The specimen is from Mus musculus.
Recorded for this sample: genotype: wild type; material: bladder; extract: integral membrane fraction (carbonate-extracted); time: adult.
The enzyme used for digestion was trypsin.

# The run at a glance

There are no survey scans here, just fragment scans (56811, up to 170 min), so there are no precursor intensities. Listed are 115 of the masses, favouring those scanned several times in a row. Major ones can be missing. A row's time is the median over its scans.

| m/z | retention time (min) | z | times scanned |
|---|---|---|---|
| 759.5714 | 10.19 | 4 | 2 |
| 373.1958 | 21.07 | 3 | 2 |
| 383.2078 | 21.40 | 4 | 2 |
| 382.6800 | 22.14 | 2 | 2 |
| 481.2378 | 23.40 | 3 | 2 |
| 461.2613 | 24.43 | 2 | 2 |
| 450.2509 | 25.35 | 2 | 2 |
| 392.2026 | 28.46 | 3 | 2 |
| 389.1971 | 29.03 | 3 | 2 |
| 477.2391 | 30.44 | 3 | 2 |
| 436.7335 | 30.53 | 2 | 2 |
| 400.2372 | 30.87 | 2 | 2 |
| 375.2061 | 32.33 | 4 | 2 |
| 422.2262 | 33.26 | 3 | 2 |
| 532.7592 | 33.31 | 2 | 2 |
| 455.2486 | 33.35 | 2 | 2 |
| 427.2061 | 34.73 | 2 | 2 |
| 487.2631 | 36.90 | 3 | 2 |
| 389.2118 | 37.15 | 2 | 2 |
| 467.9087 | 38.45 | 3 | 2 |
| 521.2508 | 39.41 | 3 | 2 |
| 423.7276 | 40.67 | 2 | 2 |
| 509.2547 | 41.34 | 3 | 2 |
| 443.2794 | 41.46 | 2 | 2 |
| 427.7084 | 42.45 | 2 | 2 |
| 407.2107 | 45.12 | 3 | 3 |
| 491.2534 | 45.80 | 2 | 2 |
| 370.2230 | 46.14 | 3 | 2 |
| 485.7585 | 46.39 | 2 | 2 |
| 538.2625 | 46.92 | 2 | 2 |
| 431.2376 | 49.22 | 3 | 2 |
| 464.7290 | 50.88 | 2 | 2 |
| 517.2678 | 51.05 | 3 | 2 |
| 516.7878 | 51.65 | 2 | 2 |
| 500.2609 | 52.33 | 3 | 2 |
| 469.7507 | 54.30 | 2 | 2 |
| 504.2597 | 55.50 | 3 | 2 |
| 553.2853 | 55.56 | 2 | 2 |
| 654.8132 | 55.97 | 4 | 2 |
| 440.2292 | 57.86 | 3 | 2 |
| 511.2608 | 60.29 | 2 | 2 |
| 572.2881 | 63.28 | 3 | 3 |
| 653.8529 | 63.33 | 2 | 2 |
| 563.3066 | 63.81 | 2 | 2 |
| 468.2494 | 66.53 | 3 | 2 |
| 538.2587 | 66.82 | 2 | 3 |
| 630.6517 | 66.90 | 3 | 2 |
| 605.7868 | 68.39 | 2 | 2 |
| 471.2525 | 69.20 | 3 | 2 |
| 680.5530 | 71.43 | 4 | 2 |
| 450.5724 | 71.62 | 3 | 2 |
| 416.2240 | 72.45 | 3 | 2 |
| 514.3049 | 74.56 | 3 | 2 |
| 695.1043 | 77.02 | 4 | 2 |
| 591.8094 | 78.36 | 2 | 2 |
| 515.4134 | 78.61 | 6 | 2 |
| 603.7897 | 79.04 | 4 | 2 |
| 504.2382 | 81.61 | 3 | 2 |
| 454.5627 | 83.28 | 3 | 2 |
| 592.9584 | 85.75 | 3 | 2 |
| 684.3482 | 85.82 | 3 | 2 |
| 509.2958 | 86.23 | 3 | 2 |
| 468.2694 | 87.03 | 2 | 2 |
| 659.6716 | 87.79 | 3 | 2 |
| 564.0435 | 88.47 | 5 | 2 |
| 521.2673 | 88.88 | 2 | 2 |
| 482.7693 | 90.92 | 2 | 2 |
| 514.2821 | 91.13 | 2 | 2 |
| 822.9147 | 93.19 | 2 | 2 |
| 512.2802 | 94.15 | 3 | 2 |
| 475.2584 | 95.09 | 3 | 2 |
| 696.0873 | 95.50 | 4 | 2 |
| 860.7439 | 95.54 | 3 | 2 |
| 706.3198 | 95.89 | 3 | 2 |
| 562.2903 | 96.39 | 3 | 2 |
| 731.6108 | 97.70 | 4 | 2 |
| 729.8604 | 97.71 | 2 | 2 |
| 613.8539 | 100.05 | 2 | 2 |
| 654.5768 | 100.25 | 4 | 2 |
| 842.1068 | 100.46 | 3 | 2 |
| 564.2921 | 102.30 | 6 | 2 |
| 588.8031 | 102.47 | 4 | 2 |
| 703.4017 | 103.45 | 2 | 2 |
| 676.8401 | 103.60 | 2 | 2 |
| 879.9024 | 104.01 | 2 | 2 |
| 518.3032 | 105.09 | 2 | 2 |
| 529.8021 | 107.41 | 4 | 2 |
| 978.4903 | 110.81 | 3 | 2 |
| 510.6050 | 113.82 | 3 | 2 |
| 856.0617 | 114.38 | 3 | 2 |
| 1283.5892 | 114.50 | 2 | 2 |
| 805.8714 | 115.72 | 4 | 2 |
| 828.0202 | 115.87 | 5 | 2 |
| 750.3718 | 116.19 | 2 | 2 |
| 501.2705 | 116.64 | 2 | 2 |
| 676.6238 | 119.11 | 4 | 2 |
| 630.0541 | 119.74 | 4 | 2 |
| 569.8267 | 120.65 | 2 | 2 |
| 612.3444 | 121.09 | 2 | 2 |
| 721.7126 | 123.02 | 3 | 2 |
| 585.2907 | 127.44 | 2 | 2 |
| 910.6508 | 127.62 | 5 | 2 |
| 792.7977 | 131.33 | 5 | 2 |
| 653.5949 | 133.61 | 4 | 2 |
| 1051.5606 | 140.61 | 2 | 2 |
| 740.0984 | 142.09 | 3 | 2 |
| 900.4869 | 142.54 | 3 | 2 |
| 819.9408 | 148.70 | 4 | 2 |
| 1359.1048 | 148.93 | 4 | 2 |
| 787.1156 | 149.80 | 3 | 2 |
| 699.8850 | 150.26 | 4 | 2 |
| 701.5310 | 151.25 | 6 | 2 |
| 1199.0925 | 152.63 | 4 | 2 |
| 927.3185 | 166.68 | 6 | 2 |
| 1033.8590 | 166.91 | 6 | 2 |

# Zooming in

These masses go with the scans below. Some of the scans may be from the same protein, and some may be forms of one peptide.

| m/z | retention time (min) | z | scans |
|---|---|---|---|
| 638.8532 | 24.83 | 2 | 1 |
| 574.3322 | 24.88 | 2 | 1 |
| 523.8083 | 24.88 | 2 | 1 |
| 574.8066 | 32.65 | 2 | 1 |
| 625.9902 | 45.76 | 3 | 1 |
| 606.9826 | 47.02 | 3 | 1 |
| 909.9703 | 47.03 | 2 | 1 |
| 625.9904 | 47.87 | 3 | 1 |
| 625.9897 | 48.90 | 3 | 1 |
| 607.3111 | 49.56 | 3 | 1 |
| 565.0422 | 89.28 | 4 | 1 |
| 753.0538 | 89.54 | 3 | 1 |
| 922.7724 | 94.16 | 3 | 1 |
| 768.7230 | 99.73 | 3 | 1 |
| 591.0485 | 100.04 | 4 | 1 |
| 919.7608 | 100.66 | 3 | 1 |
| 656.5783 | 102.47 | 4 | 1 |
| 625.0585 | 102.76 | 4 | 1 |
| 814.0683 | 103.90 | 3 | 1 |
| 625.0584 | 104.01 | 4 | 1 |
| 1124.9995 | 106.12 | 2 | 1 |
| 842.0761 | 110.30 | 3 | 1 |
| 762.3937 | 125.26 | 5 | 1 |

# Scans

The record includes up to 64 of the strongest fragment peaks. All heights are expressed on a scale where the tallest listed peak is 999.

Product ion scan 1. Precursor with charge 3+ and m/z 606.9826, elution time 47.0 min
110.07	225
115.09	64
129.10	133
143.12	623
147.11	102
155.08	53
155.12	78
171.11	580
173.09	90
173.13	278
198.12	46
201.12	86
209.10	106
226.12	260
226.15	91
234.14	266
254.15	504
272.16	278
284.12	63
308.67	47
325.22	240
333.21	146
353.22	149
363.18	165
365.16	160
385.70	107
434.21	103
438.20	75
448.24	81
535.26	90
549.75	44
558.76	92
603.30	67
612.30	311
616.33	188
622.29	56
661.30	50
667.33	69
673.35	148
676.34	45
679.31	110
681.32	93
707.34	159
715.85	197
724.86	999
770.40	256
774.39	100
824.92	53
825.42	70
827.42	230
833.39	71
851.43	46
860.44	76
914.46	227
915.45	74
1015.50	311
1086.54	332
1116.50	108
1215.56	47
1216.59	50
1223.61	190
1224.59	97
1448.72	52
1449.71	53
Candidate sequences:
1. VATVPQHATSGPGPADVSK: near certain, 99%
Protein: Filamin-A (Flna, Q8BTM8)
Assignments: 147.11 (y1 +K) | 234.14 (y2 +S) | 333.21 (y3 +V) | 448.24 (y4 +D) | 616.33 (y6 +PA) | 308.67 (y6++) | 673.35 (y7 +G) | 770.40 (y8 +P) | 385.70 (y8++) | 827.42 (y9 +G) | 914.46 (y10 +S) | 1015.50 (y11 +T) | 1086.54 (y12 +A) | 1223.61 (y13 +H) | 612.30 (y13++) | 676.34 (y14++ +Q) | 1448.72 (y15 +P) | 724.86 (y15++) | 774.39 (y16++ +V) | 824.92 (y17++ +T) | 860.44 (y18++ +A) | 171.11 (b2 +VA) | 272.16 (b3 +T) | 129.10 (y1-H2O) | 535.26 (y12-NH3++) | 603.30 (y13-H2O++) | 667.33 (y14-H2O++) | 715.85 (y15-H2O++) | 851.43 (y18-H2O++) | 254.15 (b3-H2O) | 353.22 (b4-H2O) | 143.12 (a2) | 155.08 (int(GP)) | 173.09 (int(AT)) | 173.13 (int(TV-CO)) | 198.12 (int(PQ-CO)) | 201.12 (int(TV)) | 209.10 (int(HA)) | 226.12 (int(PQ)) | 284.12 (int(PAD)) | 363.18 (int(PQH)) | 434.21 (int(PQHA)) | 438.20 (int(PGPAD)) | 622.29 (int(PQHATS)) | 110.07 (imm(H)) | 825.42 (y17++ M+1)

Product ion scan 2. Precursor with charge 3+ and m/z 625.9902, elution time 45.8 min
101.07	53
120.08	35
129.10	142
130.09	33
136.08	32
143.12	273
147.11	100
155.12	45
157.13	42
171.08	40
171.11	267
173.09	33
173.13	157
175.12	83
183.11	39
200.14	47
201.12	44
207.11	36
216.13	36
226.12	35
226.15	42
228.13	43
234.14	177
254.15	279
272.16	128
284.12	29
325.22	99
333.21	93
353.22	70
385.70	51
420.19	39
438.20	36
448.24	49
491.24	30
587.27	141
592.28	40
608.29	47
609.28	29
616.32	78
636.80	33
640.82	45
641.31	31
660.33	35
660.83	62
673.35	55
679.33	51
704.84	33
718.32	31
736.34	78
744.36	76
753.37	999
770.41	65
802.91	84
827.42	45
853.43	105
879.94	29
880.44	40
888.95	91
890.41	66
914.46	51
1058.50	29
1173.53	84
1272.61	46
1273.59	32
Relative to scan 1, this peptide measures about 57.02 Da heavier. Recurring here: that scan's y3, y4, y6, y7, y8, y8++, y9 and y10. Moved by the same mass, divided by the ion's charge: that scan's y13++ to 640.82, y14++ to 704.84, y15++ to 753.37, y16++ to 802.91, y17++ to 853.43.
Candidate sequences:
1. VATVPQH[+57.0215]ATSGPGPADVSK: likely, 70%
Protein: Filamin-A (Flna, Q8BTM8), if the peptide is right
Assignments: 147.11 (y1 +K) | 234.14 (y2 +S) | 333.21 (y3 +V) | 448.24 (y4 +D) | 616.32 (y6 +PA) | 673.35 (y7 +G) | 770.41 (y8 +P) | 385.70 (y8++) | 827.42 (y9 +G) | 914.46 (y10 +S) | 640.82 (y13++ +H[+57.0215]AT) | 704.84 (y14++ +Q) | 753.37 (y15++ +P) | 802.91 (y16++ +V) | 853.43 (y17++ +T) | 888.95 (y18++ +A) | 171.11 (b2 +VA) | 272.16 (b3 +T) | 129.10 (y1-H2O) | 130.09 (y1-NH3) | 216.13 (y2-H2O) | 744.36 (y15-H2O++) | 879.94 (y18-H2O++) | 880.44 (y18-NH3++) | 254.15 (b3-H2O) | 353.22 (b4-H2O) | 143.12 (a2) | 173.09 (int(AT)) | 173.13 (int(TV-CO)) | 183.11 (int(TV-H2O)) | 201.12 (int(TV)) | 226.12 (int(PQ)) | 284.12 (int(PAD)) | 438.20 (int(PGPAD)) | 491.24 (int(PQH[+57.0215]A)) | 592.28 (int(PQH[+57.0215]AT)) | 101.07 (imm(Q))

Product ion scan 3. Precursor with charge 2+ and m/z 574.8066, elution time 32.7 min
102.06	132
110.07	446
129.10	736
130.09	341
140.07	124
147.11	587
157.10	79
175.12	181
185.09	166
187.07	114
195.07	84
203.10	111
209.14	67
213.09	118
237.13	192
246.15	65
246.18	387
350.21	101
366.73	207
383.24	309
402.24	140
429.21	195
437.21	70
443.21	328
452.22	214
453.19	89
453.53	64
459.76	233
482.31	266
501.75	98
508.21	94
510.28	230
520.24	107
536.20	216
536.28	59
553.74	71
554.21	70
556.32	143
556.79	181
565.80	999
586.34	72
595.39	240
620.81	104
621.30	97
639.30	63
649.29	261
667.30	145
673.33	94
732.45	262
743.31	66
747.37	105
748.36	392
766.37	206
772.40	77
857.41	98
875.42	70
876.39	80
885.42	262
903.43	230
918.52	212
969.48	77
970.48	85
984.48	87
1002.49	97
Candidate sequences:
1. ETGEHLVHVK: near certain, 99%
Protein: Filamin-A (Flna, Q8BTM8)
Assignments: 147.11 (y1 +K) | 246.18 (y2 +V) | 383.24 (y3 +H) | 482.31 (y4 +V) | 595.39 (y5 +L) | 732.45 (y6 +H) | 366.73 (y6++) | 918.52 (y8 +GE) | 459.76 (y8++) | 510.28 (y9++ +T) | 554.21 (b5) | 667.30 (b6 +L) | 766.37 (b7 +V) | 903.43 (b8 +H) | 452.22 (b8++) | 1002.49 (b9 +V) | 501.75 (b9++) | 129.10 (y1-H2O) | 130.09 (y1-NH3) | 213.09 (b2-H2O) | 536.20 (b5-H2O) | 649.29 (b6-H2O) | 748.36 (b7-H2O) | 885.42 (b8-H2O) | 443.21 (b8-H2O++) | 984.48 (b9-H2O) | 102.06 (a1) | 203.10 (a2) | 565.80 (parent-H2O++) | 187.07 (int(GE)) | 209.14 (int(VH-CO)) | 237.13 (int(VH)) | 437.21 (int(GEHL)) | 110.07 (imm(H))

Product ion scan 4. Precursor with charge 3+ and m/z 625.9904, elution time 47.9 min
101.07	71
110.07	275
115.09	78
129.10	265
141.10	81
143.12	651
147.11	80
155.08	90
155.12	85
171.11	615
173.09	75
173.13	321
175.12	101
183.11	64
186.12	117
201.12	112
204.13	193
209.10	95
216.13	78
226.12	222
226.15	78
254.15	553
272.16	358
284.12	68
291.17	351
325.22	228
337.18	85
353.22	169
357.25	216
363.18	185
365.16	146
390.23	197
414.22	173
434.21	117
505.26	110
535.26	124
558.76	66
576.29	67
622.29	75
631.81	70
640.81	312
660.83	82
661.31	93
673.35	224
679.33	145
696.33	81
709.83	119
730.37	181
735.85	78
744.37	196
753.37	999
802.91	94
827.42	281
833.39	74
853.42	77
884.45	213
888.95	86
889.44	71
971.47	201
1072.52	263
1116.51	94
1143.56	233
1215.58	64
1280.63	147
Candidate sequences: none found

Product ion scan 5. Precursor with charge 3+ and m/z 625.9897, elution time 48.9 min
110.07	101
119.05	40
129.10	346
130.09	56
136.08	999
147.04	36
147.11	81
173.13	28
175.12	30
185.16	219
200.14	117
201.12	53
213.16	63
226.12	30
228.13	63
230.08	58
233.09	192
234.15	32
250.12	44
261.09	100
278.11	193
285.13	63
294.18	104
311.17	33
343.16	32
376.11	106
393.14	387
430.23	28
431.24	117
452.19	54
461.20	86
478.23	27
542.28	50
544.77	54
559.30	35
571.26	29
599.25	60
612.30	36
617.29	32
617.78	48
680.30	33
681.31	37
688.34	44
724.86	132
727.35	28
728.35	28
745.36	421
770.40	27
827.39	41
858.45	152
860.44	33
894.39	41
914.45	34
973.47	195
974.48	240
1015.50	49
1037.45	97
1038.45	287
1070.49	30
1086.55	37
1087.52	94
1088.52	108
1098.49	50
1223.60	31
Relative to scan 1, this peptide measures about 57.02 Da heavier. Shared peaks include scan 1's y8, y10, y11, y12, y13, y13++, y15++ and y18++. Shifted by that mass: scan 1's b2 to 228.13.
Candidate sequences:
1. [+57.0215]-VATVPQHATSGPGPADVSK: likely, 75%
Protein: Filamin-A (Flna, Q8BTM8), if the peptide is right
Assignments: 147.11 (y1 +K) | 234.15 (y2 +S) | 770.40 (y8) | 914.45 (y10 +SG) | 1015.50 (y11 +T) | 1086.55 (y12 +A) | 1223.60 (y13 +H) | 612.30 (y13++) | 724.86 (y15++ +PQ) | 860.44 (y18++ +ATV) | 228.13 (b2 +[+57.0215]-VA) | 130.09 (y1-NH3) | 430.23 (y4-H2O) | 311.17 (b3-H2O) | 129.10 (a1) | 200.14 (a2) | 226.12 (int(GPA)) | 343.16 (int(TSGP)) | 110.07 (imm(H))

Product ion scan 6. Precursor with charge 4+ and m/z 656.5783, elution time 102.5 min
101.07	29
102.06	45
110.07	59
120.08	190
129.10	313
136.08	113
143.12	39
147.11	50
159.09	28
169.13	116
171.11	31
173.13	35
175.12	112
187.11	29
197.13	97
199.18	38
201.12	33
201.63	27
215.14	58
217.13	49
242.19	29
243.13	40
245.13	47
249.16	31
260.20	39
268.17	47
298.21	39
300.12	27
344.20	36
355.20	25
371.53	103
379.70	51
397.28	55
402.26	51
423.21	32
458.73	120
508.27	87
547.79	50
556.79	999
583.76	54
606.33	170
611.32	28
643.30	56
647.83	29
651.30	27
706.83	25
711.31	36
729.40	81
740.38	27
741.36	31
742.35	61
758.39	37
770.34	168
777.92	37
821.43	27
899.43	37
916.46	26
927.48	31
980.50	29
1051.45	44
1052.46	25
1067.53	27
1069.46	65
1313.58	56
Candidate sequences:
1. FNEEHIPDSPFVVPVASPSGDARR: near certain, 99%
Protein: Filamin-A (Flna, Q8BTM8)
Assignments: 175.12 (y1 +R) | 402.26 (y3 +AR) | 201.63 (y3++) | 758.39 (y7) | 379.70 (y7++) | 423.21 (y8++ +S) | 916.46 (y9 +A) | 458.73 (y9++) | 508.27 (y10++ +V) | 556.79 (y11++ +P) | 371.53 (y11+++) | 606.33 (y12++ +V) | 729.40 (y14++ +FV) | 777.92 (y15++ +P) | 821.43 (y16++ +S) | 927.48 (y18++ +PD) | 770.34 (b6) | 1069.46 (b9 +PDS) | 583.76 (b10++ +P) | 1313.58 (b11 +F) | 706.83 (b12++ +V) | 740.38 (y7-H2O) | 741.36 (y7-NH3) | 899.43 (y9-NH3) | 547.79 (y11-H2O++) | 1051.45 (b9-H2O) | 742.35 (a6) | 143.12 (int(VA-CO)) | 169.13 (int(VP-CO)) | 171.11 (int(VA)) | 197.13 (int(VP)) | 217.13 (int(PF-CO)) | 245.13 (int(PF)) | 268.17 (int(PVA)) | 300.12 (int(PDS)) | 344.20 (int(PFV)) | 355.20 (int(PVAS)) | 102.06 (imm(E)) | 110.07 (imm(H)) | 120.08 (imm(F))

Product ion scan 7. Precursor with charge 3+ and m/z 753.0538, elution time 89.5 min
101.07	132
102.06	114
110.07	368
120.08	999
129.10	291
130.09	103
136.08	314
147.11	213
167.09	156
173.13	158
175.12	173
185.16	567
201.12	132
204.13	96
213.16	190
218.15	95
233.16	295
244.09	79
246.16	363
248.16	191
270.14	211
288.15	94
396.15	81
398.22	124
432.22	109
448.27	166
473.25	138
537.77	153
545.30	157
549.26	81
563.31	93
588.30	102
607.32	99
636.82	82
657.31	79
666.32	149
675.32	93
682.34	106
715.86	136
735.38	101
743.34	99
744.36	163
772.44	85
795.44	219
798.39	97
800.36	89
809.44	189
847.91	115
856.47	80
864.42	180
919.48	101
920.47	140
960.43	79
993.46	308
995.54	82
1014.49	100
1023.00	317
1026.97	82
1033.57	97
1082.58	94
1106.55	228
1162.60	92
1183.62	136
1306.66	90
Candidate sequences:
1. LVSNHSLH[+57.0215]ETSSVFVDSLTK: long shot, 35%
2. LVSNH[+57.0215]SLHETSSVFVDSLTK: long shot, 35%
Protein: Filamin-A (Flna, Q8BTM8), if the peptide is right
Assignments for the first candidate: 147.11 (y1 +K) | 248.16 (y2 +T) | 448.27 (y4 +SL) | 563.31 (y5 +D) | 809.44 (y7 +FV) | 995.54 (y9 +SV) | 1082.58 (y10 +S) | 1183.62 (y11 +T) | 1023.00 (y18++) | 682.34 (y18+++) | 213.16 (b2 +LV) | 473.25 (b8++) | 537.77 (b9++ +E) | 588.30 (b10++ +T) | 675.32 (b12++ +SS) | 798.39 (b14++ +VF) | 847.91 (b15++ +V) | 129.10 (y1-H2O) | 130.09 (y1-NH3) | 1014.49 (y18-NH3++) | 666.32 (b12-H2O++) | 715.86 (b13-H2O++) | 185.16 (a2) | 173.13 (int(SL-CO)) | 201.12 (int(SL)) | 102.06 (imm(E)) | 110.07 (imm(H)) | 120.08 (imm(F))

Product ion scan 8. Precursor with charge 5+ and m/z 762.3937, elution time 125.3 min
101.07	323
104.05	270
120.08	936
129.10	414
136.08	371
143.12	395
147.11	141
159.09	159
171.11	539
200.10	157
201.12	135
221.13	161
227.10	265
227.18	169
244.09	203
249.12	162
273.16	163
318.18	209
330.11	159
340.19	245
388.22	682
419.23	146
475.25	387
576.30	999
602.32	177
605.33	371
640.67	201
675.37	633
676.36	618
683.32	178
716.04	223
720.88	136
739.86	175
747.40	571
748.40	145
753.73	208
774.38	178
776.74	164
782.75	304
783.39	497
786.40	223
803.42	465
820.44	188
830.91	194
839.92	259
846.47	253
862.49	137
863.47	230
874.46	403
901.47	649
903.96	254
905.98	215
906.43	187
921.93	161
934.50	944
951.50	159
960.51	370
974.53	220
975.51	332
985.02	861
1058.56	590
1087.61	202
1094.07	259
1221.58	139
Candidate sequences:
1. RAPSVANIGSHC[+57.0215]DLSLKIPEISIQDMTAQVTSPSGK: near certain, 99%
Protein: Filamin-A (Flna, Q8BTM8)
Assignments: 147.11 (y1 +K) | 388.22 (y4 +PSG) | 475.25 (y5 +S) | 576.30 (y6 +T) | 675.37 (y7 +V) | 803.42 (y8 +Q) | 874.46 (y9 +A) | 975.51 (y10 +T) | 1221.58 (y12 +DM) | 748.40 (y21+++) | 683.32 (b13++) | 739.86 (b14++ +L) | 839.92 (b16++ +SL) | 903.96 (b17++ +K) | 960.51 (b18++ +I) | 640.67 (b18+++) | 716.04 (b20+++ +PE) | 753.73 (b21+++ +I) | 782.75 (b22+++ +S) | 820.44 (b23+++ +I) | 901.47 (b25+++ +QD) | 129.10 (y1-H2O) | 273.16 (y3-H2O) | 786.40 (y8-NH3) | 774.38 (b15-H2O++) | 830.91 (b16-H2O++) | 951.50 (b18-H2O++) | 200.10 (int(AQ)) | 201.12 (int(LS)) | 227.10 (int(PE)) | 244.09 (int(QD)) | 340.19 (int(IPE)) | 101.07 (imm(Q)) | 104.05 (imm(M))
Further peaks fit a co-eluting peptide: VAFTGSTEVGHLIQVAAGSSNLK/3 at m/z 762.74, with 171.11 (b2) | 318.18 (b3) | 419.23 (b4) | 605.33 (y6) | 676.36 (y7) | 846.47 (y9) | 974.53 (y10) | 1087.61 (y11)

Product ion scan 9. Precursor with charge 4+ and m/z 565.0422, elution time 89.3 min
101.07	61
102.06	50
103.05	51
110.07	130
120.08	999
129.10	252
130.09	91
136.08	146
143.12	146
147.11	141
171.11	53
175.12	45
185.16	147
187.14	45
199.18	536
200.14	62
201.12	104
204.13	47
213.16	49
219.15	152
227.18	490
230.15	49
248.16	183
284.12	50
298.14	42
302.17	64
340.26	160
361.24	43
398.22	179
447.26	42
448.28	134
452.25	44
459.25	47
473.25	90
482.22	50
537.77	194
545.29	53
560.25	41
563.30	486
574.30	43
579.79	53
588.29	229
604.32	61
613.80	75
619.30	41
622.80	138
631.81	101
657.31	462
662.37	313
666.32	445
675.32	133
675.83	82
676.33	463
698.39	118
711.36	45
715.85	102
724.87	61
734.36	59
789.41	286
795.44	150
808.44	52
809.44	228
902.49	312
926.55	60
Candidate sequences:
1. LVSNH[+57.0215]SLHETSSVFVDSLTK: long shot, 35%
2. LVSNHSLH[+57.0215]ETSSVFVDSLTK: long shot, 20%
3. [+57.0215]-LVSNHSLHETSSVFVDSLTK: long shot, 10%
Protein: Filamin-A (Flna, Q8BTM8), if the peptide is right
Assignments for the first candidate: 147.11 (y1 +K) | 248.16 (y2 +T) | 361.24 (y3 +L) | 448.28 (y4 +S) | 563.30 (y5 +D) | 662.37 (y6 +V) | 809.44 (y7 +F) | 213.16 (b2 +LV) | 473.25 (b8++) | 537.77 (b9++ +E) | 588.29 (b10++ +T) | 631.81 (b11++ +S) | 675.32 (b12++ +S) | 724.87 (b13++ +V) | 129.10 (y1-H2O) | 130.09 (y1-NH3) | 230.15 (y2-H2O) | 545.29 (y5-H2O) | 622.80 (b11-H2O++) | 666.32 (b12-H2O++) | 715.85 (b13-H2O++) | 185.16 (a2) | 201.12 (int(SL)) | 302.17 (int(SLT)) | 102.06 (imm(E)) | 110.07 (imm(H)) | 120.08 (imm(F))

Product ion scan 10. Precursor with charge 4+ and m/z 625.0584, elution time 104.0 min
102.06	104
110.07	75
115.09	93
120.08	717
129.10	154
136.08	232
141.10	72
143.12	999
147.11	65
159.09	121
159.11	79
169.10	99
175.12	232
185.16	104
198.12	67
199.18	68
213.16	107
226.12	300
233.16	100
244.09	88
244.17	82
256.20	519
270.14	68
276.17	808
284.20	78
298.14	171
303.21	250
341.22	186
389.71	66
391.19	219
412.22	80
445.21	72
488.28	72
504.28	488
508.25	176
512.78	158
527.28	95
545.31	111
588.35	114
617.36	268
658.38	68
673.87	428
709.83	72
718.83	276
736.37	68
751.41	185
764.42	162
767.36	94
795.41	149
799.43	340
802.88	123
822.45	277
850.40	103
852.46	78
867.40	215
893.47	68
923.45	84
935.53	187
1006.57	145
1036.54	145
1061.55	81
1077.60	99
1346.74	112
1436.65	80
Candidate sequences:
1. VSGQGLH[+57.0215]EGHTFEPAEFIIDTR: long shot, 25%
Protein: Filamin-A (Flna, Q8BTM8), if the peptide is right
Assignments: 175.12 (y1 +R) | 276.17 (y2 +T) | 391.19 (y3 +D) | 504.28 (y4 +I) | 617.36 (y5 +I) | 764.42 (y6 +F) | 893.47 (y7 +E) | 1061.55 (y9 +PA) | 736.37 (b7) | 1436.65 (b13) | 718.83 (b13++) | 767.36 (b14++ +P) | 802.88 (b15++ +A) | 867.40 (b16++ +E) | 169.10 (b2-H2O) | 226.12 (b3-H2O) | 709.83 (b13-H2O++) | 159.11 (a2) | 298.14 (int(EPA)) | 445.21 (int(FEPA)) | 102.06 (imm(E)) | 110.07 (imm(H)) | 120.08 (imm(F))

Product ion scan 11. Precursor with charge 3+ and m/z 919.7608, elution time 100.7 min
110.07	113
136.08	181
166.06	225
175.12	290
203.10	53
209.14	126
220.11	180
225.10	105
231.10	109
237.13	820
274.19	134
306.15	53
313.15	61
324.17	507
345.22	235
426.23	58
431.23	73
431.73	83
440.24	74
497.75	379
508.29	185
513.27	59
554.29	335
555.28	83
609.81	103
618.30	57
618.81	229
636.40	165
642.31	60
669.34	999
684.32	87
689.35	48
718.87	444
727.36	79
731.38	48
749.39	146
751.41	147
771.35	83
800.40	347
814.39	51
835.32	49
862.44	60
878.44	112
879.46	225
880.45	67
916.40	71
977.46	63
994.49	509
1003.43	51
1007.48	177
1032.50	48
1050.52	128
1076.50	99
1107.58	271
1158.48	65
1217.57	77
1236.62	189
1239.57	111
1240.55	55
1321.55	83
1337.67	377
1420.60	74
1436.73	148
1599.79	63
Candidate sequences:
1. VHSPSGALEEC[+47.9847]YVTEIDQDKYAVR: very likely, 90%
Protein: Filamin-A (Flna, Q8BTM8)
Assignments: 175.12 (y1 +R) | 274.19 (y2 +V) | 345.22 (y3 +A) | 508.29 (y4 +Y) | 751.41 (y6 +DK) | 879.46 (y7 +Q) | 440.24 (y7++) | 994.49 (y8 +D) | 497.75 (y8++) | 1107.58 (y9 +I) | 554.29 (y9++) | 1236.62 (y10 +E) | 618.81 (y10++) | 1337.67 (y11 +T) | 669.34 (y11++) | 1436.73 (y12 +V) | 718.87 (y12++) | 1599.79 (y13 +Y) | 800.40 (y13++) | 1217.57 (y21++) | 237.13 (b2 +VH) | 324.17 (b3 +S) | 749.39 (b8) | 878.44 (b9 +E) | 1007.48 (b10 +E) | 1158.48 (b11 +C[+47.9847]) | 1321.55 (b12 +Y) | 1420.60 (b13 +V) | 862.44 (y7-NH3) | 431.23 (y7-H2O++) | 431.73 (y7-NH3++) | 977.46 (y8-NH3) | 609.81 (y10-H2O++) | 306.15 (b3-H2O) | 618.30 (b7-H2O) | 731.38 (b8-H2O) | 209.14 (a2) | 203.10 (int(TE-CO)) | 225.10 (int(HS)) | 231.10 (int(TE)) | 313.15 (int(PSGA)) | 426.23 (int(PSGAL)) | 555.28 (int(PSGALE)) | 110.07 (imm(H)) | 136.08 (imm(Y))

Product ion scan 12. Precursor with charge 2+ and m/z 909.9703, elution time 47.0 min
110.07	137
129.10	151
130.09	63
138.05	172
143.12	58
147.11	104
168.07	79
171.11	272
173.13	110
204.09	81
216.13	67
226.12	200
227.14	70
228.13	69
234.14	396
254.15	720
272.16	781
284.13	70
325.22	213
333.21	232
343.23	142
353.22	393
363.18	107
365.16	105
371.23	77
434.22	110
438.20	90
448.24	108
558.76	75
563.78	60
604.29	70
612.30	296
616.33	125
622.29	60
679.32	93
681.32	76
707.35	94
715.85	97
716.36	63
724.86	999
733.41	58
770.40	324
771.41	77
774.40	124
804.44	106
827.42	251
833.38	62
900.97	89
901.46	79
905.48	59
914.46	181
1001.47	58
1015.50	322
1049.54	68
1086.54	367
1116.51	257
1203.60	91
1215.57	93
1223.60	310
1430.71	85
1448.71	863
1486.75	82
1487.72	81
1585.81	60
The same neutral mass as scan 1, at another charge and at about the same time. The peaks in common include scan 1's y10, y11, y12, y13, y13++, y15, y15++ and y16++.
Candidate sequences:
1. VATVPQHATSGPGPADVSK: near certain, 99%
Protein: Filamin-A (Flna, Q8BTM8)
Assignments: 147.11 (y1 +K) | 234.14 (y2 +S) | 333.21 (y3 +V) | 448.24 (y4 +D) | 616.33 (y6 +PA) | 770.40 (y8 +PG) | 827.42 (y9 +G) | 914.46 (y10 +S) | 1015.50 (y11 +T) | 1086.54 (y12 +A) | 1223.60 (y13 +H) | 612.30 (y13++) | 1448.71 (y15 +PQ) | 724.86 (y15++) | 774.40 (y16++ +V) | 171.11 (b2 +VA) | 272.16 (b3 +T) | 371.23 (b4 +V) | 733.41 (b7 +PQH) | 804.44 (b8 +A) | 905.48 (b9 +T) | 1049.54 (b11 +SG) | 1203.60 (b13 +PG) | 1486.75 (b16 +PAD) | 1585.81 (b17 +V) | 129.10 (y1-H2O) | 130.09 (y1-NH3) | 216.13 (y2-H2O) | 1430.71 (y15-H2O) | 715.85 (y15-H2O++) | 254.15 (b3-H2O) | 353.22 (b4-H2O) | 716.36 (b7-NH3) | 143.12 (a2) | 343.23 (a4) | 900.97 (parent-H2O++) | 901.46 (parent-NH3++) | 226.12 (int(PQ)) | 284.13 (int(PAD)) | 363.18 (int(PQH)) | 434.22 (int(PQHA)) | 438.20 (int(PGPAD)) | 622.29 (int(PQHATS)) | 110.07 (imm(H))

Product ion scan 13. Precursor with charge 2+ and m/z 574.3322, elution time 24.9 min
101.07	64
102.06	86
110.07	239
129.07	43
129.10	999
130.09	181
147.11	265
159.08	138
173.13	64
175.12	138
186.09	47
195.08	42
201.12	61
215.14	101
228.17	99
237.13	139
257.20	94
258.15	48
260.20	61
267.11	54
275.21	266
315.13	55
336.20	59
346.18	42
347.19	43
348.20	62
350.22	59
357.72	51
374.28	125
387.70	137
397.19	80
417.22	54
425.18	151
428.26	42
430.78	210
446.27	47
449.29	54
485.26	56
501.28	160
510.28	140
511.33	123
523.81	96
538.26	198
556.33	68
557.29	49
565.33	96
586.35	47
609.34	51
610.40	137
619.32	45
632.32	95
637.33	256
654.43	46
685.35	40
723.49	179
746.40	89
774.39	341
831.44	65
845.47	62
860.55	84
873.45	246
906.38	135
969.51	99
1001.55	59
Candidate sequences:
1. TGEHLVHVKK: near certain, 99%
Protein: Filamin-A (Flna, Q8BTM8)
Assignments: 147.11 (y1 +K) | 275.21 (y2 +K) | 374.28 (y3 +V) | 511.33 (y4 +H) | 610.40 (y5 +V) | 723.49 (y6 +L) | 860.55 (y7 +H) | 430.78 (y7++) | 523.81 (y9++ +GE) | 159.08 (b2 +TG) | 425.18 (b4 +EH) | 538.26 (b5 +L) | 637.33 (b6 +V) | 774.39 (b7 +H) | 387.70 (b7++) | 873.45 (b8 +V) | 1001.55 (b9 +K) | 501.28 (b9++) | 129.10 (y1-H2O) | 130.09 (y1-NH3) | 257.20 (y2-H2O) | 619.32 (b6-H2O) | 397.19 (a4) | 609.34 (a6) | 565.33 (parent-H2O++) | 228.17 (int(VK)) | 237.13 (int(VH)) | 267.11 (int(EH)) | 336.20 (int(VHV)) | 350.22 (int(HLV)) | 449.29 (int(LVHV)) | 102.06 (imm(E)) | 110.07 (imm(H))

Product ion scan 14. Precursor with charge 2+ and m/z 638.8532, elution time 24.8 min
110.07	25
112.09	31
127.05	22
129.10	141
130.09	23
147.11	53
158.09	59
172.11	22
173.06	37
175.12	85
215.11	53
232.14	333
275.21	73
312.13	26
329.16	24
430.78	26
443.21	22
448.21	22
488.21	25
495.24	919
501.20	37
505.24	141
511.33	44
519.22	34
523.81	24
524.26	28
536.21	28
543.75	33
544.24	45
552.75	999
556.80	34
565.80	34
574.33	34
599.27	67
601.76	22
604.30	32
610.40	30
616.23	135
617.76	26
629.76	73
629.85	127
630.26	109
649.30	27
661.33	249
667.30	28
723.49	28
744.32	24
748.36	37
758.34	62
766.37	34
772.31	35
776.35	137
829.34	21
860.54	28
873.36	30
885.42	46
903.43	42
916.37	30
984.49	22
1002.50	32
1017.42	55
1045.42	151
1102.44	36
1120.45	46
Compared with scan 3, this peptide measures about 128.09 Da heavier. Recurring here: that scan's b6, b7, b8, b9 and y1. Moved by the same mass, divided by the ion's charge: that scan's b9++ to 565.80 (b10++ here), y3 to 511.33 (y4 here), y4 to 610.40 (y5 here), y5 to 723.49 (y6 here), y6 to 860.54 (y7 here).
Candidate sequences:
1. ETGEHLVHVKK: near certain, 99%
Protein: Filamin-A (Flna, Q8BTM8)
Assignments: 147.11 (y1 +K) | 275.21 (y2 +K) | 511.33 (y4 +HV) | 610.40 (y5 +V) | 723.49 (y6 +L) | 860.54 (y7 +H) | 430.78 (y7++) | 523.81 (y9++ +GE) | 574.33 (y10++ +T) | 667.30 (b6) | 766.37 (b7 +V) | 903.43 (b8 +H) | 1002.50 (b9 +V) | 565.80 (b10++ +K) | 129.10 (y1-H2O) | 130.09 (y1-NH3) | 536.21 (b5-H2O) | 649.30 (b6-H2O) | 748.36 (b7-H2O) | 885.42 (b8-H2O) | 443.21 (b8-H2O++) | 984.49 (b9-H2O) | 556.80 (b10-H2O++) | 629.85 (parent-H2O++) | 110.07 (imm(H))

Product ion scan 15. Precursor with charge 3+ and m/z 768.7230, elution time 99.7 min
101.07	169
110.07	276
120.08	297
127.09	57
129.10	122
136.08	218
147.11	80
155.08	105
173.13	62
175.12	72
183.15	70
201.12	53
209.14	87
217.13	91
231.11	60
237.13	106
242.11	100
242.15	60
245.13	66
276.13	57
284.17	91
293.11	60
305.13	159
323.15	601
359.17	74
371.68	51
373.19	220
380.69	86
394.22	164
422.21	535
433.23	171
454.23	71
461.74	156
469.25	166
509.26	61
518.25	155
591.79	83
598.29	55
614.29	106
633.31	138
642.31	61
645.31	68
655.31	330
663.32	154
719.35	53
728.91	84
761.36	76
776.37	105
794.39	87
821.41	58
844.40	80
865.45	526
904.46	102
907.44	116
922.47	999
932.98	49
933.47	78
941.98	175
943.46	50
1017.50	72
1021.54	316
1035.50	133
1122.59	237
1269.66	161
Candidate sequences:
1. GQHVPGSPFQFTVGPLGEGGAHK: near certain, 99%
Protein: Filamin-A (Flna, Q8BTM8) (or a close relative)
Assignments: 147.11 (y1 +K) | 284.17 (y2 +H) | 469.25 (y5 +GGA) | 598.29 (y6 +E) | 655.31 (y7 +G) | 865.45 (y9 +PL) | 433.23 (y9++) | 922.47 (y10 +G) | 461.74 (y10++) | 1021.54 (y11 +V) | 1122.59 (y12 +T) | 1269.66 (y13 +F) | 941.98 (y19++) | 323.15 (b3 +GQH) | 422.21 (b4 +V) | 663.32 (b7 +PGS) | 380.69 (b8++ +P) | 907.44 (b9 +F) | 454.23 (b9++) | 1035.50 (b10 +Q) | 518.25 (b10++) | 591.79 (b11++ +F) | 642.31 (b12++ +T) | 129.10 (y1-H2O) | 394.22 (y4-H2O) | 904.46 (y10-H2O) | 932.98 (y19-H2O++) | 933.47 (y19-NH3++) | 305.13 (b3-H2O) | 645.31 (b7-H2O) | 371.68 (b8-H2O++) | 1017.50 (b10-H2O) | 633.31 (b12-H2O++) | 127.09 (int(PG-CO)) | 155.08 (int(PG)) | 173.13 (int(TV-CO)) | 201.12 (int(TV)) | 209.14 (int(HV-CO)) | 217.13 (int(PF-CO)) | 237.13 (int(HV)) | 242.11 (int(PGS)) | 245.13 (int(PF)) | 276.13 (int(FQ)) | 373.19 (int(PFQ)) | 614.29 (int(PGSPFQ)) | 101.07 (imm(Q)) | 110.07 (imm(H)) | 120.08 (imm(F))

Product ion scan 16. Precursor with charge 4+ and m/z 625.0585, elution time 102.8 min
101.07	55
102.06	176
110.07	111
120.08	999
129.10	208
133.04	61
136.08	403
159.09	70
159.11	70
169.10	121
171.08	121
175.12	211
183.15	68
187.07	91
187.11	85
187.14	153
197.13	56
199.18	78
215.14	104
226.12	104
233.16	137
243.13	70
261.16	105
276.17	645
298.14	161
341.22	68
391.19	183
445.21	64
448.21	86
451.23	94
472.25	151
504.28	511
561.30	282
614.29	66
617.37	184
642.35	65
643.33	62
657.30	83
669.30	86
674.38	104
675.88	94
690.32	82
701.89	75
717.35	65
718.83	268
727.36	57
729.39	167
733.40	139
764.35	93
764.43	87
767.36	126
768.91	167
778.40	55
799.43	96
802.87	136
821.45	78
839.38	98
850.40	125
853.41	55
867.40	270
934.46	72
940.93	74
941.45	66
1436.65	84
Candidate sequences:
1. VSGQGLHEGH[+57.0215]TFEPAEFIIDTR: long shot, 15%
2. VSGQGLH[+57.0215]EGHTFEPAEFIIDTR: long shot, 15%
Protein: Filamin-A (Flna, Q8BTM8), if the peptide is right
Assignments for the first candidate: 175.12 (y1 +R) | 276.17 (y2 +T) | 391.19 (y3 +D) | 504.28 (y4 +I) | 617.37 (y5 +I) | 764.43 (y6 +F) | 187.11 (b2 +VS) | 1436.65 (b13) | 718.83 (b13++) | 767.36 (b14++ +P) | 802.87 (b15++ +A) | 867.40 (b16++ +E) | 940.93 (b17++ +F) | 169.10 (b2-H2O) | 226.12 (b3-H2O) | 159.11 (a2) | 187.07 (int(EG)) | 233.16 (int(FI-CO)) | 261.16 (int(FI)) | 298.14 (int(EPA)) | 445.21 (int(FEPA)) | 101.07 (imm(Q)) | 102.06 (imm(E)) | 110.07 (imm(H)) | 120.08 (imm(F))

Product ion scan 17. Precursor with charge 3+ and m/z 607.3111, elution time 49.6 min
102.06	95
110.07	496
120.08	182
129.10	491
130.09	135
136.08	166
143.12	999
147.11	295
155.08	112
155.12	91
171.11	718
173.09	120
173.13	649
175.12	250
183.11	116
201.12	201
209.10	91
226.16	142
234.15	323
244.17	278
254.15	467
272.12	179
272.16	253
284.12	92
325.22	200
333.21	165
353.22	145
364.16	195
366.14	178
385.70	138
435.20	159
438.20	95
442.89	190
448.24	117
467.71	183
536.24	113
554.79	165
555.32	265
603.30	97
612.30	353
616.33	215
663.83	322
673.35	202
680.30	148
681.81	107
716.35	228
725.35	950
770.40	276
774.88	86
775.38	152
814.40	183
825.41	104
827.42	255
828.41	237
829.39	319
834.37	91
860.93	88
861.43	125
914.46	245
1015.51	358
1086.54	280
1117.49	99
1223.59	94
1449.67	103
Compared with scan 12, the neutral mass is about 0.99 Da heavier. The peaks in common include scan 12's y6, y8, y9, y10, y11, y12, y13 and y13++. Shifted by that mass, divided by the ion's charge: scan 12's y15++ to 725.35, y16++ to 774.88.
Candidate sequences:
1. VATVPQ[+0.9840]HATSGPGPADVSK: very likely, 95%
Protein: Filamin-A (Flna, Q8BTM8)
Assignments: 147.11 (y1 +K) | 234.15 (y2 +S) | 333.21 (y3 +V) | 448.24 (y4 +D) | 616.33 (y6 +PA) | 673.35 (y7 +G) | 770.40 (y8 +P) | 385.70 (y8++) | 827.42 (y9 +G) | 914.46 (y10 +S) | 1015.51 (y11 +T) | 1086.54 (y12 +A) | 1223.59 (y13 +H) | 612.30 (y13++) | 725.35 (y15++ +PQ[+0.9840]) | 774.88 (y16++ +V) | 825.41 (y17++ +T) | 860.93 (y18++ +A) | 171.11 (b2 +VA) | 272.16 (b3 +T) | 129.10 (y1-H2O) | 130.09 (y1-NH3) | 603.30 (y13-H2O++) | 716.35 (y15-H2O++) | 254.15 (b3-H2O) | 353.22 (b4-H2O) | 828.41 (b18-H2O++) | 143.12 (a2) | 244.17 (a3) | 155.08 (int(GP)) | 173.09 (int(AT)) | 173.13 (int(TV-CO)) | 183.11 (int(TV-H2O)) | 201.12 (int(TV)) | 209.10 (int(HA)) | 284.12 (int(PAD)) | 364.16 (int(PQ[+0.9840]H)) | 435.20 (int(PQ[+0.9840]HA)) | 438.20 (int(PGPAD)) | 536.24 (int(PQ[+0.9840]HAT)) | 110.07 (imm(H)) | 775.38 (y16++ M+1) | 861.43 (y18++ M+1)

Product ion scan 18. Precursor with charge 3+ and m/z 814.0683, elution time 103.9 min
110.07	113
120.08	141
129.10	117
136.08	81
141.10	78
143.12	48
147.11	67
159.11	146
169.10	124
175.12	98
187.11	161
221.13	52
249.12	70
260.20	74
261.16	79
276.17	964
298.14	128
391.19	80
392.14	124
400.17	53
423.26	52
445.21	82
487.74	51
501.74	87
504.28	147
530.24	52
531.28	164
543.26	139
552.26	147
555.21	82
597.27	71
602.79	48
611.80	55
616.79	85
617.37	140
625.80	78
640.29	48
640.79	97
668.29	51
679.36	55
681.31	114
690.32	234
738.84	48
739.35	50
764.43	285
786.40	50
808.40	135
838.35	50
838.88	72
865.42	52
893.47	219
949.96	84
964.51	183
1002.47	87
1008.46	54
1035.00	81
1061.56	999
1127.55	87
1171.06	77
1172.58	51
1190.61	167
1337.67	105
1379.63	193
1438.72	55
Candidate sequences:
1. VSGQGLHEGHTFEPAEFIIDTR: near certain, 99%
Protein: Filamin-A (Flna, Q8BTM8)
Assignments: 175.12 (y1 +R) | 276.17 (y2 +T) | 391.19 (y3 +D) | 504.28 (y4 +I) | 764.43 (y6 +FI) | 893.47 (y7 +E) | 964.51 (y8 +A) | 1061.56 (y9 +P) | 531.28 (y9++) | 1190.61 (y10 +E) | 1337.67 (y11 +F) | 1438.72 (y12 +T) | 949.96 (y16++) | 1035.00 (y18++ +GL) | 1127.55 (y20++ +GQ) | 1171.06 (y21++ +S) | 187.11 (b2 +VS) | 679.36 (b7) | 808.40 (b8 +E) | 865.42 (b9 +G) | 1002.47 (b10 +H) | 501.74 (b10++) | 552.26 (b11++ +T) | 625.80 (b12++ +F) | 1379.63 (b13 +E) | 690.32 (b13++) | 738.84 (b14++ +P) | 838.88 (b16++ +AE) | 169.10 (b2-H2O) | 543.26 (b11-H2O++) | 616.79 (b12-H2O++) | 681.31 (b13-H2O++) | 159.11 (a2) | 221.13 (int(TF-CO)) | 249.12 (int(TF)) | 298.14 (int(EPA)) | 445.21 (int(FEPA)) | 110.07 (imm(H)) | 120.08 (imm(F)) | 739.35 (b14++ M+1)

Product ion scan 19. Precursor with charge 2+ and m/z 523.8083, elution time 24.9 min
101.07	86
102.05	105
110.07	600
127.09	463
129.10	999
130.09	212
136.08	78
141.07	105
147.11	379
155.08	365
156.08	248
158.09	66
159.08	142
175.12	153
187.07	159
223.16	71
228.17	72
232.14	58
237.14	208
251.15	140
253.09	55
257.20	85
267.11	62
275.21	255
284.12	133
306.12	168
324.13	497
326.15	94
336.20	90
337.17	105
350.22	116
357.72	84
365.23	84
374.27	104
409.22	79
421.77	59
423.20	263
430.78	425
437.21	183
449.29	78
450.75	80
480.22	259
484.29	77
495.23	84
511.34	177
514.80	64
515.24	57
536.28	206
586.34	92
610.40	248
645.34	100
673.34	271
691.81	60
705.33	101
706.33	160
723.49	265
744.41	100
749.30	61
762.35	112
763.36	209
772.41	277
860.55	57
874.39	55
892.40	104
Against scan 13, the neutral mass is about 101.05 Da lighter. Shared peaks include that scan's y1, y2, y3, y4, y5, y6, y7 and y7++. Shifted by that mass, divided by the ion's charge: scan 13's b4 to 324.13 (b3 here), b5 to 437.21 (b4 here), b6 to 536.28 (b5 here), b7 to 673.34 (b6 here), b7++ to 337.17 (b6++ here).
Candidate sequences:
1. GEHLVHVKK: near certain, 99%
Protein: Filamin-A (Flna, Q8BTM8)
Assignments: 147.11 (y1 +K) | 275.21 (y2 +K) | 374.27 (y3 +V) | 511.34 (y4 +H) | 610.40 (y5 +V) | 723.49 (y6 +L) | 860.55 (y7 +H) | 430.78 (y7++) | 187.07 (b2 +GE) | 324.13 (b3 +H) | 437.21 (b4 +L) | 536.28 (b5 +V) | 673.34 (b6 +H) | 337.17 (b6++) | 772.41 (b7 +V) | 450.75 (b8++ +K) | 129.10 (y1-H2O) | 130.09 (y1-NH3) | 257.20 (y2-H2O) | 306.12 (b3-H2O) | 159.08 (a2) | 409.22 (a4) | 645.34 (a6) | 744.41 (a7) | 514.80 (parent-H2O++) | 223.16 (int(HL-CO)) | 228.17 (int(VK)) | 237.14 (int(VH)) | 251.15 (int(HL)) | 336.20 (int(VHV)) | 350.22 (int(HLV)) | 365.23 (int(HVK)) | 449.29 (int(LVHV)) | 102.05 (imm(E)) | 110.07 (imm(H))

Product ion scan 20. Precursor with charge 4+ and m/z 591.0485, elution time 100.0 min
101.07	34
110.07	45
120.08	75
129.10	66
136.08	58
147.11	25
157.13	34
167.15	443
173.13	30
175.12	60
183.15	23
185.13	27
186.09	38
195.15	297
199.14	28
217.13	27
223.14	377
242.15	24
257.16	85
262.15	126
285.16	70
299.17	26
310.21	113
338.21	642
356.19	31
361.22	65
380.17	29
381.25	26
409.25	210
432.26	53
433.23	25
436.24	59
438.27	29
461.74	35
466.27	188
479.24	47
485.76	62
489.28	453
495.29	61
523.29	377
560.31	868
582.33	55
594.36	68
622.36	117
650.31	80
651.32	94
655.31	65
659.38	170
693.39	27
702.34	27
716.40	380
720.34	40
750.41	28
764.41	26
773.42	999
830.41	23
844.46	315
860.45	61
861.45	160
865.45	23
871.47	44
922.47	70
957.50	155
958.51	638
Candidate sequences:
1. GQH[+57.0215]VPGSPFQFTVGPLGEGGAHK: toss-up, 40%
Protein: Filamin-A (Flna, Q8BTM8) (or a close relative), if the peptide is right
Assignments: 147.11 (y1 +K) | 655.31 (y7) | 865.45 (y9 +PL) | 433.23 (y9++) | 922.47 (y10 +G) | 461.74 (y10++) | 186.09 (b2 +GQ) | 380.17 (b3 +H[+57.0215]) | 479.24 (b4 +V) | 720.34 (b7 +PGS) | 129.10 (y1-H2O) | 702.34 (b7-H2O) | 101.07 (imm(Q)) | 110.07 (imm(H)) | 120.08 (imm(F))

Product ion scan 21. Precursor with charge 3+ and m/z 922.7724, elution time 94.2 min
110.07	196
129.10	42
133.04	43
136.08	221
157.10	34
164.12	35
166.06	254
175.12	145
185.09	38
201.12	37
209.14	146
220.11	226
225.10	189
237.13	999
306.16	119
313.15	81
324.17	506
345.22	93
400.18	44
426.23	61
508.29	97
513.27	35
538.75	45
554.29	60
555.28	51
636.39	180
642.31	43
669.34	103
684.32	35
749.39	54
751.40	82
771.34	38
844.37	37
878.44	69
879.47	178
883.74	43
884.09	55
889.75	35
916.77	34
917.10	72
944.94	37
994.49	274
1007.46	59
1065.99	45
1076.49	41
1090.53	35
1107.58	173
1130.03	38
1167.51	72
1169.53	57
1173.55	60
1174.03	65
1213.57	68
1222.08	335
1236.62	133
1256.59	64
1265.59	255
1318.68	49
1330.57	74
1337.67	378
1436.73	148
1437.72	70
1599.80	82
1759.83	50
Relative to scan 11, this peptide measures about 9.03 Da heavier. Recurring here: scan 11's y8, y9, y9++, y10, y11, y11++, y12 and y13. Moved by the same mass, divided by the ion's charge: that scan's b11 to 1167.51, b12 to 1330.57, y21++ to 1222.08.
Candidate sequences:
1. VHSPSGALEEC[+57.0215]YVTEIDQDKYAVR: near certain, 99%
Protein: Filamin-A (Flna, Q8BTM8)
Assignments: 175.12 (y1 +R) | 345.22 (y3 +AV) | 508.29 (y4 +Y) | 636.39 (y5 +K) | 751.40 (y6 +D) | 879.47 (y7 +Q) | 994.49 (y8 +D) | 1107.58 (y9 +I) | 554.29 (y9++) | 1236.62 (y10 +E) | 1337.67 (y11 +T) | 669.34 (y11++) | 1436.73 (y12 +V) | 1599.80 (y13 +Y) | 1759.83 (y14 +C[+57.0215]) | 944.94 (y15++ +E) | 1065.99 (y17++ +LE) | 1173.55 (y20++ +SGA) | 1222.08 (y21++ +P) | 1265.59 (y22++ +S) | 889.75 (y23+++ +H) | 237.13 (b2 +VH) | 324.17 (b3 +S) | 749.39 (b8) | 878.44 (b9 +E) | 1167.51 (b11 +EC[+57.0215]) | 1330.57 (b12 +Y) | 1213.57 (y21-NH3++) | 1256.59 (y22-H2O++) | 306.16 (b3-H2O) | 209.14 (a2) | 916.77 (parent-H2O+++) | 917.10 (parent-NH3+++) | 157.10 (int(SP-CO)) | 185.09 (int(SP)) | 201.12 (int(VT)) | 225.10 (int(HS)) | 313.15 (int(PSGA)) | 426.23 (int(PSGAL)) | 555.28 (int(PSGALE)) | 110.07 (imm(H)) | 133.04 (imm(C(cam))) | 136.08 (imm(Y))

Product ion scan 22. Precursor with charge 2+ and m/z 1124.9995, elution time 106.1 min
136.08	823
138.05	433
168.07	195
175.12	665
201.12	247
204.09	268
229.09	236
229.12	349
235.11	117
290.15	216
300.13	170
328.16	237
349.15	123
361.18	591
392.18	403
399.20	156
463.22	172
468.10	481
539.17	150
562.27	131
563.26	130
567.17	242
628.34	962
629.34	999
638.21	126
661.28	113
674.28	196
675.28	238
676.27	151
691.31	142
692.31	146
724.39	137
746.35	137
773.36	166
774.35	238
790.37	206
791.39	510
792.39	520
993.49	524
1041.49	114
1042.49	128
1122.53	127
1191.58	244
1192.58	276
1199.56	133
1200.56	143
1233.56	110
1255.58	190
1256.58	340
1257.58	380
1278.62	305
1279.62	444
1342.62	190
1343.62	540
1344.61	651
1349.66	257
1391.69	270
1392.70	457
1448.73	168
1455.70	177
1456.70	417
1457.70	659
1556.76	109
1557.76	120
Candidate sequences:
1. DGSC[+47.9847]GVAYVVQEPGDYEVSVK: long shot, 35%
Protein: Filamin-A (Flna, Q8BTM8), if the peptide is right
Assignments: 724.39 (y6) | 993.49 (y9 +PGD) | 1122.53 (y10 +E) | 1349.66 (y12 +VQ) | 1448.73 (y13 +V) | 468.10 (b5) | 567.17 (b6 +V) | 638.21 (b7 +A) | 1233.56 (y11-NH3) | 136.08 (imm(Y))

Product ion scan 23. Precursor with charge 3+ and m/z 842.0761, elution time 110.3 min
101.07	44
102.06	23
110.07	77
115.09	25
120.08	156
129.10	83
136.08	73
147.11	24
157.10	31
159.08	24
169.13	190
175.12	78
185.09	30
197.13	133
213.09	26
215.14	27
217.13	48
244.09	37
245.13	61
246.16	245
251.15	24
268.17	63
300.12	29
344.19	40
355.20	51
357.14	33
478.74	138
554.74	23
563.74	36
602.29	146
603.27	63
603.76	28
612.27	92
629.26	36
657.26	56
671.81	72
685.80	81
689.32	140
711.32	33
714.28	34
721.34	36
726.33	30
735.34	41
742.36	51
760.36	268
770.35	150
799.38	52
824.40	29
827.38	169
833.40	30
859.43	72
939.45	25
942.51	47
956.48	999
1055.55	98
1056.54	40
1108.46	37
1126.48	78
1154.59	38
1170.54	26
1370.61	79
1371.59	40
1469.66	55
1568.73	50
Candidate sequences:
1. FNEEHIPD[+57.0215]SPFVVPVASPSGDAR: long shot, 35%
2. FNEEH[+57.0215]IPDSPFVVPVASPSGDAR: long shot, 20%
3. [+57.0215]-FNEEHIPDSPFVVPVASPSGDAR: long shot, 5%
4. FNEE[+57.0215]HIPDSPFVVPVASPSGDAR: long shot, 5%
Protein: Filamin-A (Flna, Q8BTM8), if the peptide is right
Assignments for the first candidate: 175.12 (y1 +R) | 246.16 (y2 +A) | 602.29 (y6) | 689.32 (y7 +S) | 760.36 (y8 +A) | 859.43 (y9 +V) | 956.48 (y10 +P) | 478.74 (y10++) | 1055.55 (y11 +V) | 657.26 (b5) | 770.35 (b6 +I) | 1126.48 (b9 +PD[+57.0215]S) | 563.74 (b9++) | 612.27 (b10++ +P) | 1370.61 (b11 +F) | 685.80 (b11++) | 1469.66 (b12 +V) | 735.34 (b12++) | 1568.73 (b13 +V) | 833.40 (b14++ +P) | 939.45 (y10-NH3) | 1108.46 (b9-H2O) | 554.74 (b9-H2O++) | 603.27 (b10-H2O++) | 603.76 (b10-NH3++) | 726.33 (b12-H2O++) | 824.40 (b14-H2O++) | 157.10 (int(SP-CO)) | 159.08 (int(AS)) | 169.13 (int(VP-CO)) | 185.09 (int(SP)) | 197.13 (int(VP)) | 217.13 (int(PF-CO)) | 244.09 (int(NE)) | 245.13 (int(PF)) | 251.15 (int(HI)) | 268.17 (int(PVA)) | 344.19 (int(PFV)) | 355.20 (int(PVAS)) | 357.14 (int(PD[+57.0215]S)) | 102.06 (imm(E)) | 110.07 (imm(H)) | 120.08 (imm(F))

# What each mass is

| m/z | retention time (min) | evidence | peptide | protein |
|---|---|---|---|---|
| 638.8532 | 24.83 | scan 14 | ETGEHLVHVKK | Flna |
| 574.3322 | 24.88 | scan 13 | TGEHLVHVKK | Flna |
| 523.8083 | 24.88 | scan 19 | GEHLVHVKK | Flna |
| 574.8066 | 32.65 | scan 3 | ETGEHLVHVK | Flna |
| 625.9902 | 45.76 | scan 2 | VATVPQH[+57.0215]ATSGPGPADVSK (uncertain) | Flna, if the peptide is right |
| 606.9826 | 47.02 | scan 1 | VATVPQHATSGPGPADVSK | Flna |
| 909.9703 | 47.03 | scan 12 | VATVPQHATSGPGPADVSK | Flna |
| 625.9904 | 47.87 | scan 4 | unlabelled | - |
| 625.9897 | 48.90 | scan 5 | [+57.0215]-VATVPQHATSGPGPADVSK (uncertain) | Flna, if the peptide is right |
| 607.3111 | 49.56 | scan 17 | VATVPQ[+0.9840]HATSGPGPADVSK | Flna |
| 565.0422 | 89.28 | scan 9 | LVSNH[+57.0215]SLHETSSVFVDSLTK (only a guess) | Flna, if the peptide is right |
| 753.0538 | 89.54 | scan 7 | LVSNHSLH[+57.0215]ETSSVFVDSLTK (only a guess) | Flna, if the peptide is right |
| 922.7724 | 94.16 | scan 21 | VHSPSGALEEC[+57.0215]YVTEIDQDKYAVR | Flna |
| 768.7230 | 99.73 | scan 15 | GQHVPGSPFQFTVGPLGEGGAHK | Flna (or a close relative) |
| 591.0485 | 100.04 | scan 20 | GQH[+57.0215]VPGSPFQFTVGPLGEGGAHK (only a guess) | Flna (or a close relative), if the peptide is right |
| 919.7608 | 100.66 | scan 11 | VHSPSGALEEC[+47.9847]YVTEIDQDKYAVR | Flna |
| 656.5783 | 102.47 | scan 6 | FNEEHIPDSPFVVPVASPSGDARR | Flna |
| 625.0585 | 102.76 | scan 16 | VSGQGLHEGH[+57.0215]TFEPAEFIIDTR (only a guess) | Flna, if the peptide is right |
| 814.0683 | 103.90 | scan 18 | VSGQGLHEGHTFEPAEFIIDTR | Flna |
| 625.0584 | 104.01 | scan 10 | VSGQGLH[+57.0215]EGHTFEPAEFIIDTR (only a guess) | Flna, if the peptide is right |
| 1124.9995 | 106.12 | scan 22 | DGSC[+47.9847]GVAYVVQEPGDYEVSVK (only a guess) | Flna, if the peptide is right |
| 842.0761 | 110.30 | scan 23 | FNEEHIPD[+57.0215]SPFVVPVASPSGDAR (only a guess) | Flna, if the peptide is right |
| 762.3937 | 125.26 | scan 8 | RAPSVANIGSHC[+57.0215]DLSLKIPEISIQDMTAQVTSPSGK | Flna |

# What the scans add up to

- Scans 1, 3, 6, 8, 11, 12, 13, 14, 15, 17, 18, 19 and 21: 10 peptides of Filamin-A (Flna, Q8BTM8). These scans cover residues 2015-2025, 2052-2073, 2149-2184, 2218-2240, 2311-2334, 2368-2391 and 2541-2559 of its 2647 residues. 1 of the peptides could also come from a close relative. Scans 2, 5, 7, 9, 10, 16, 20, 22 and 23 may belong here too.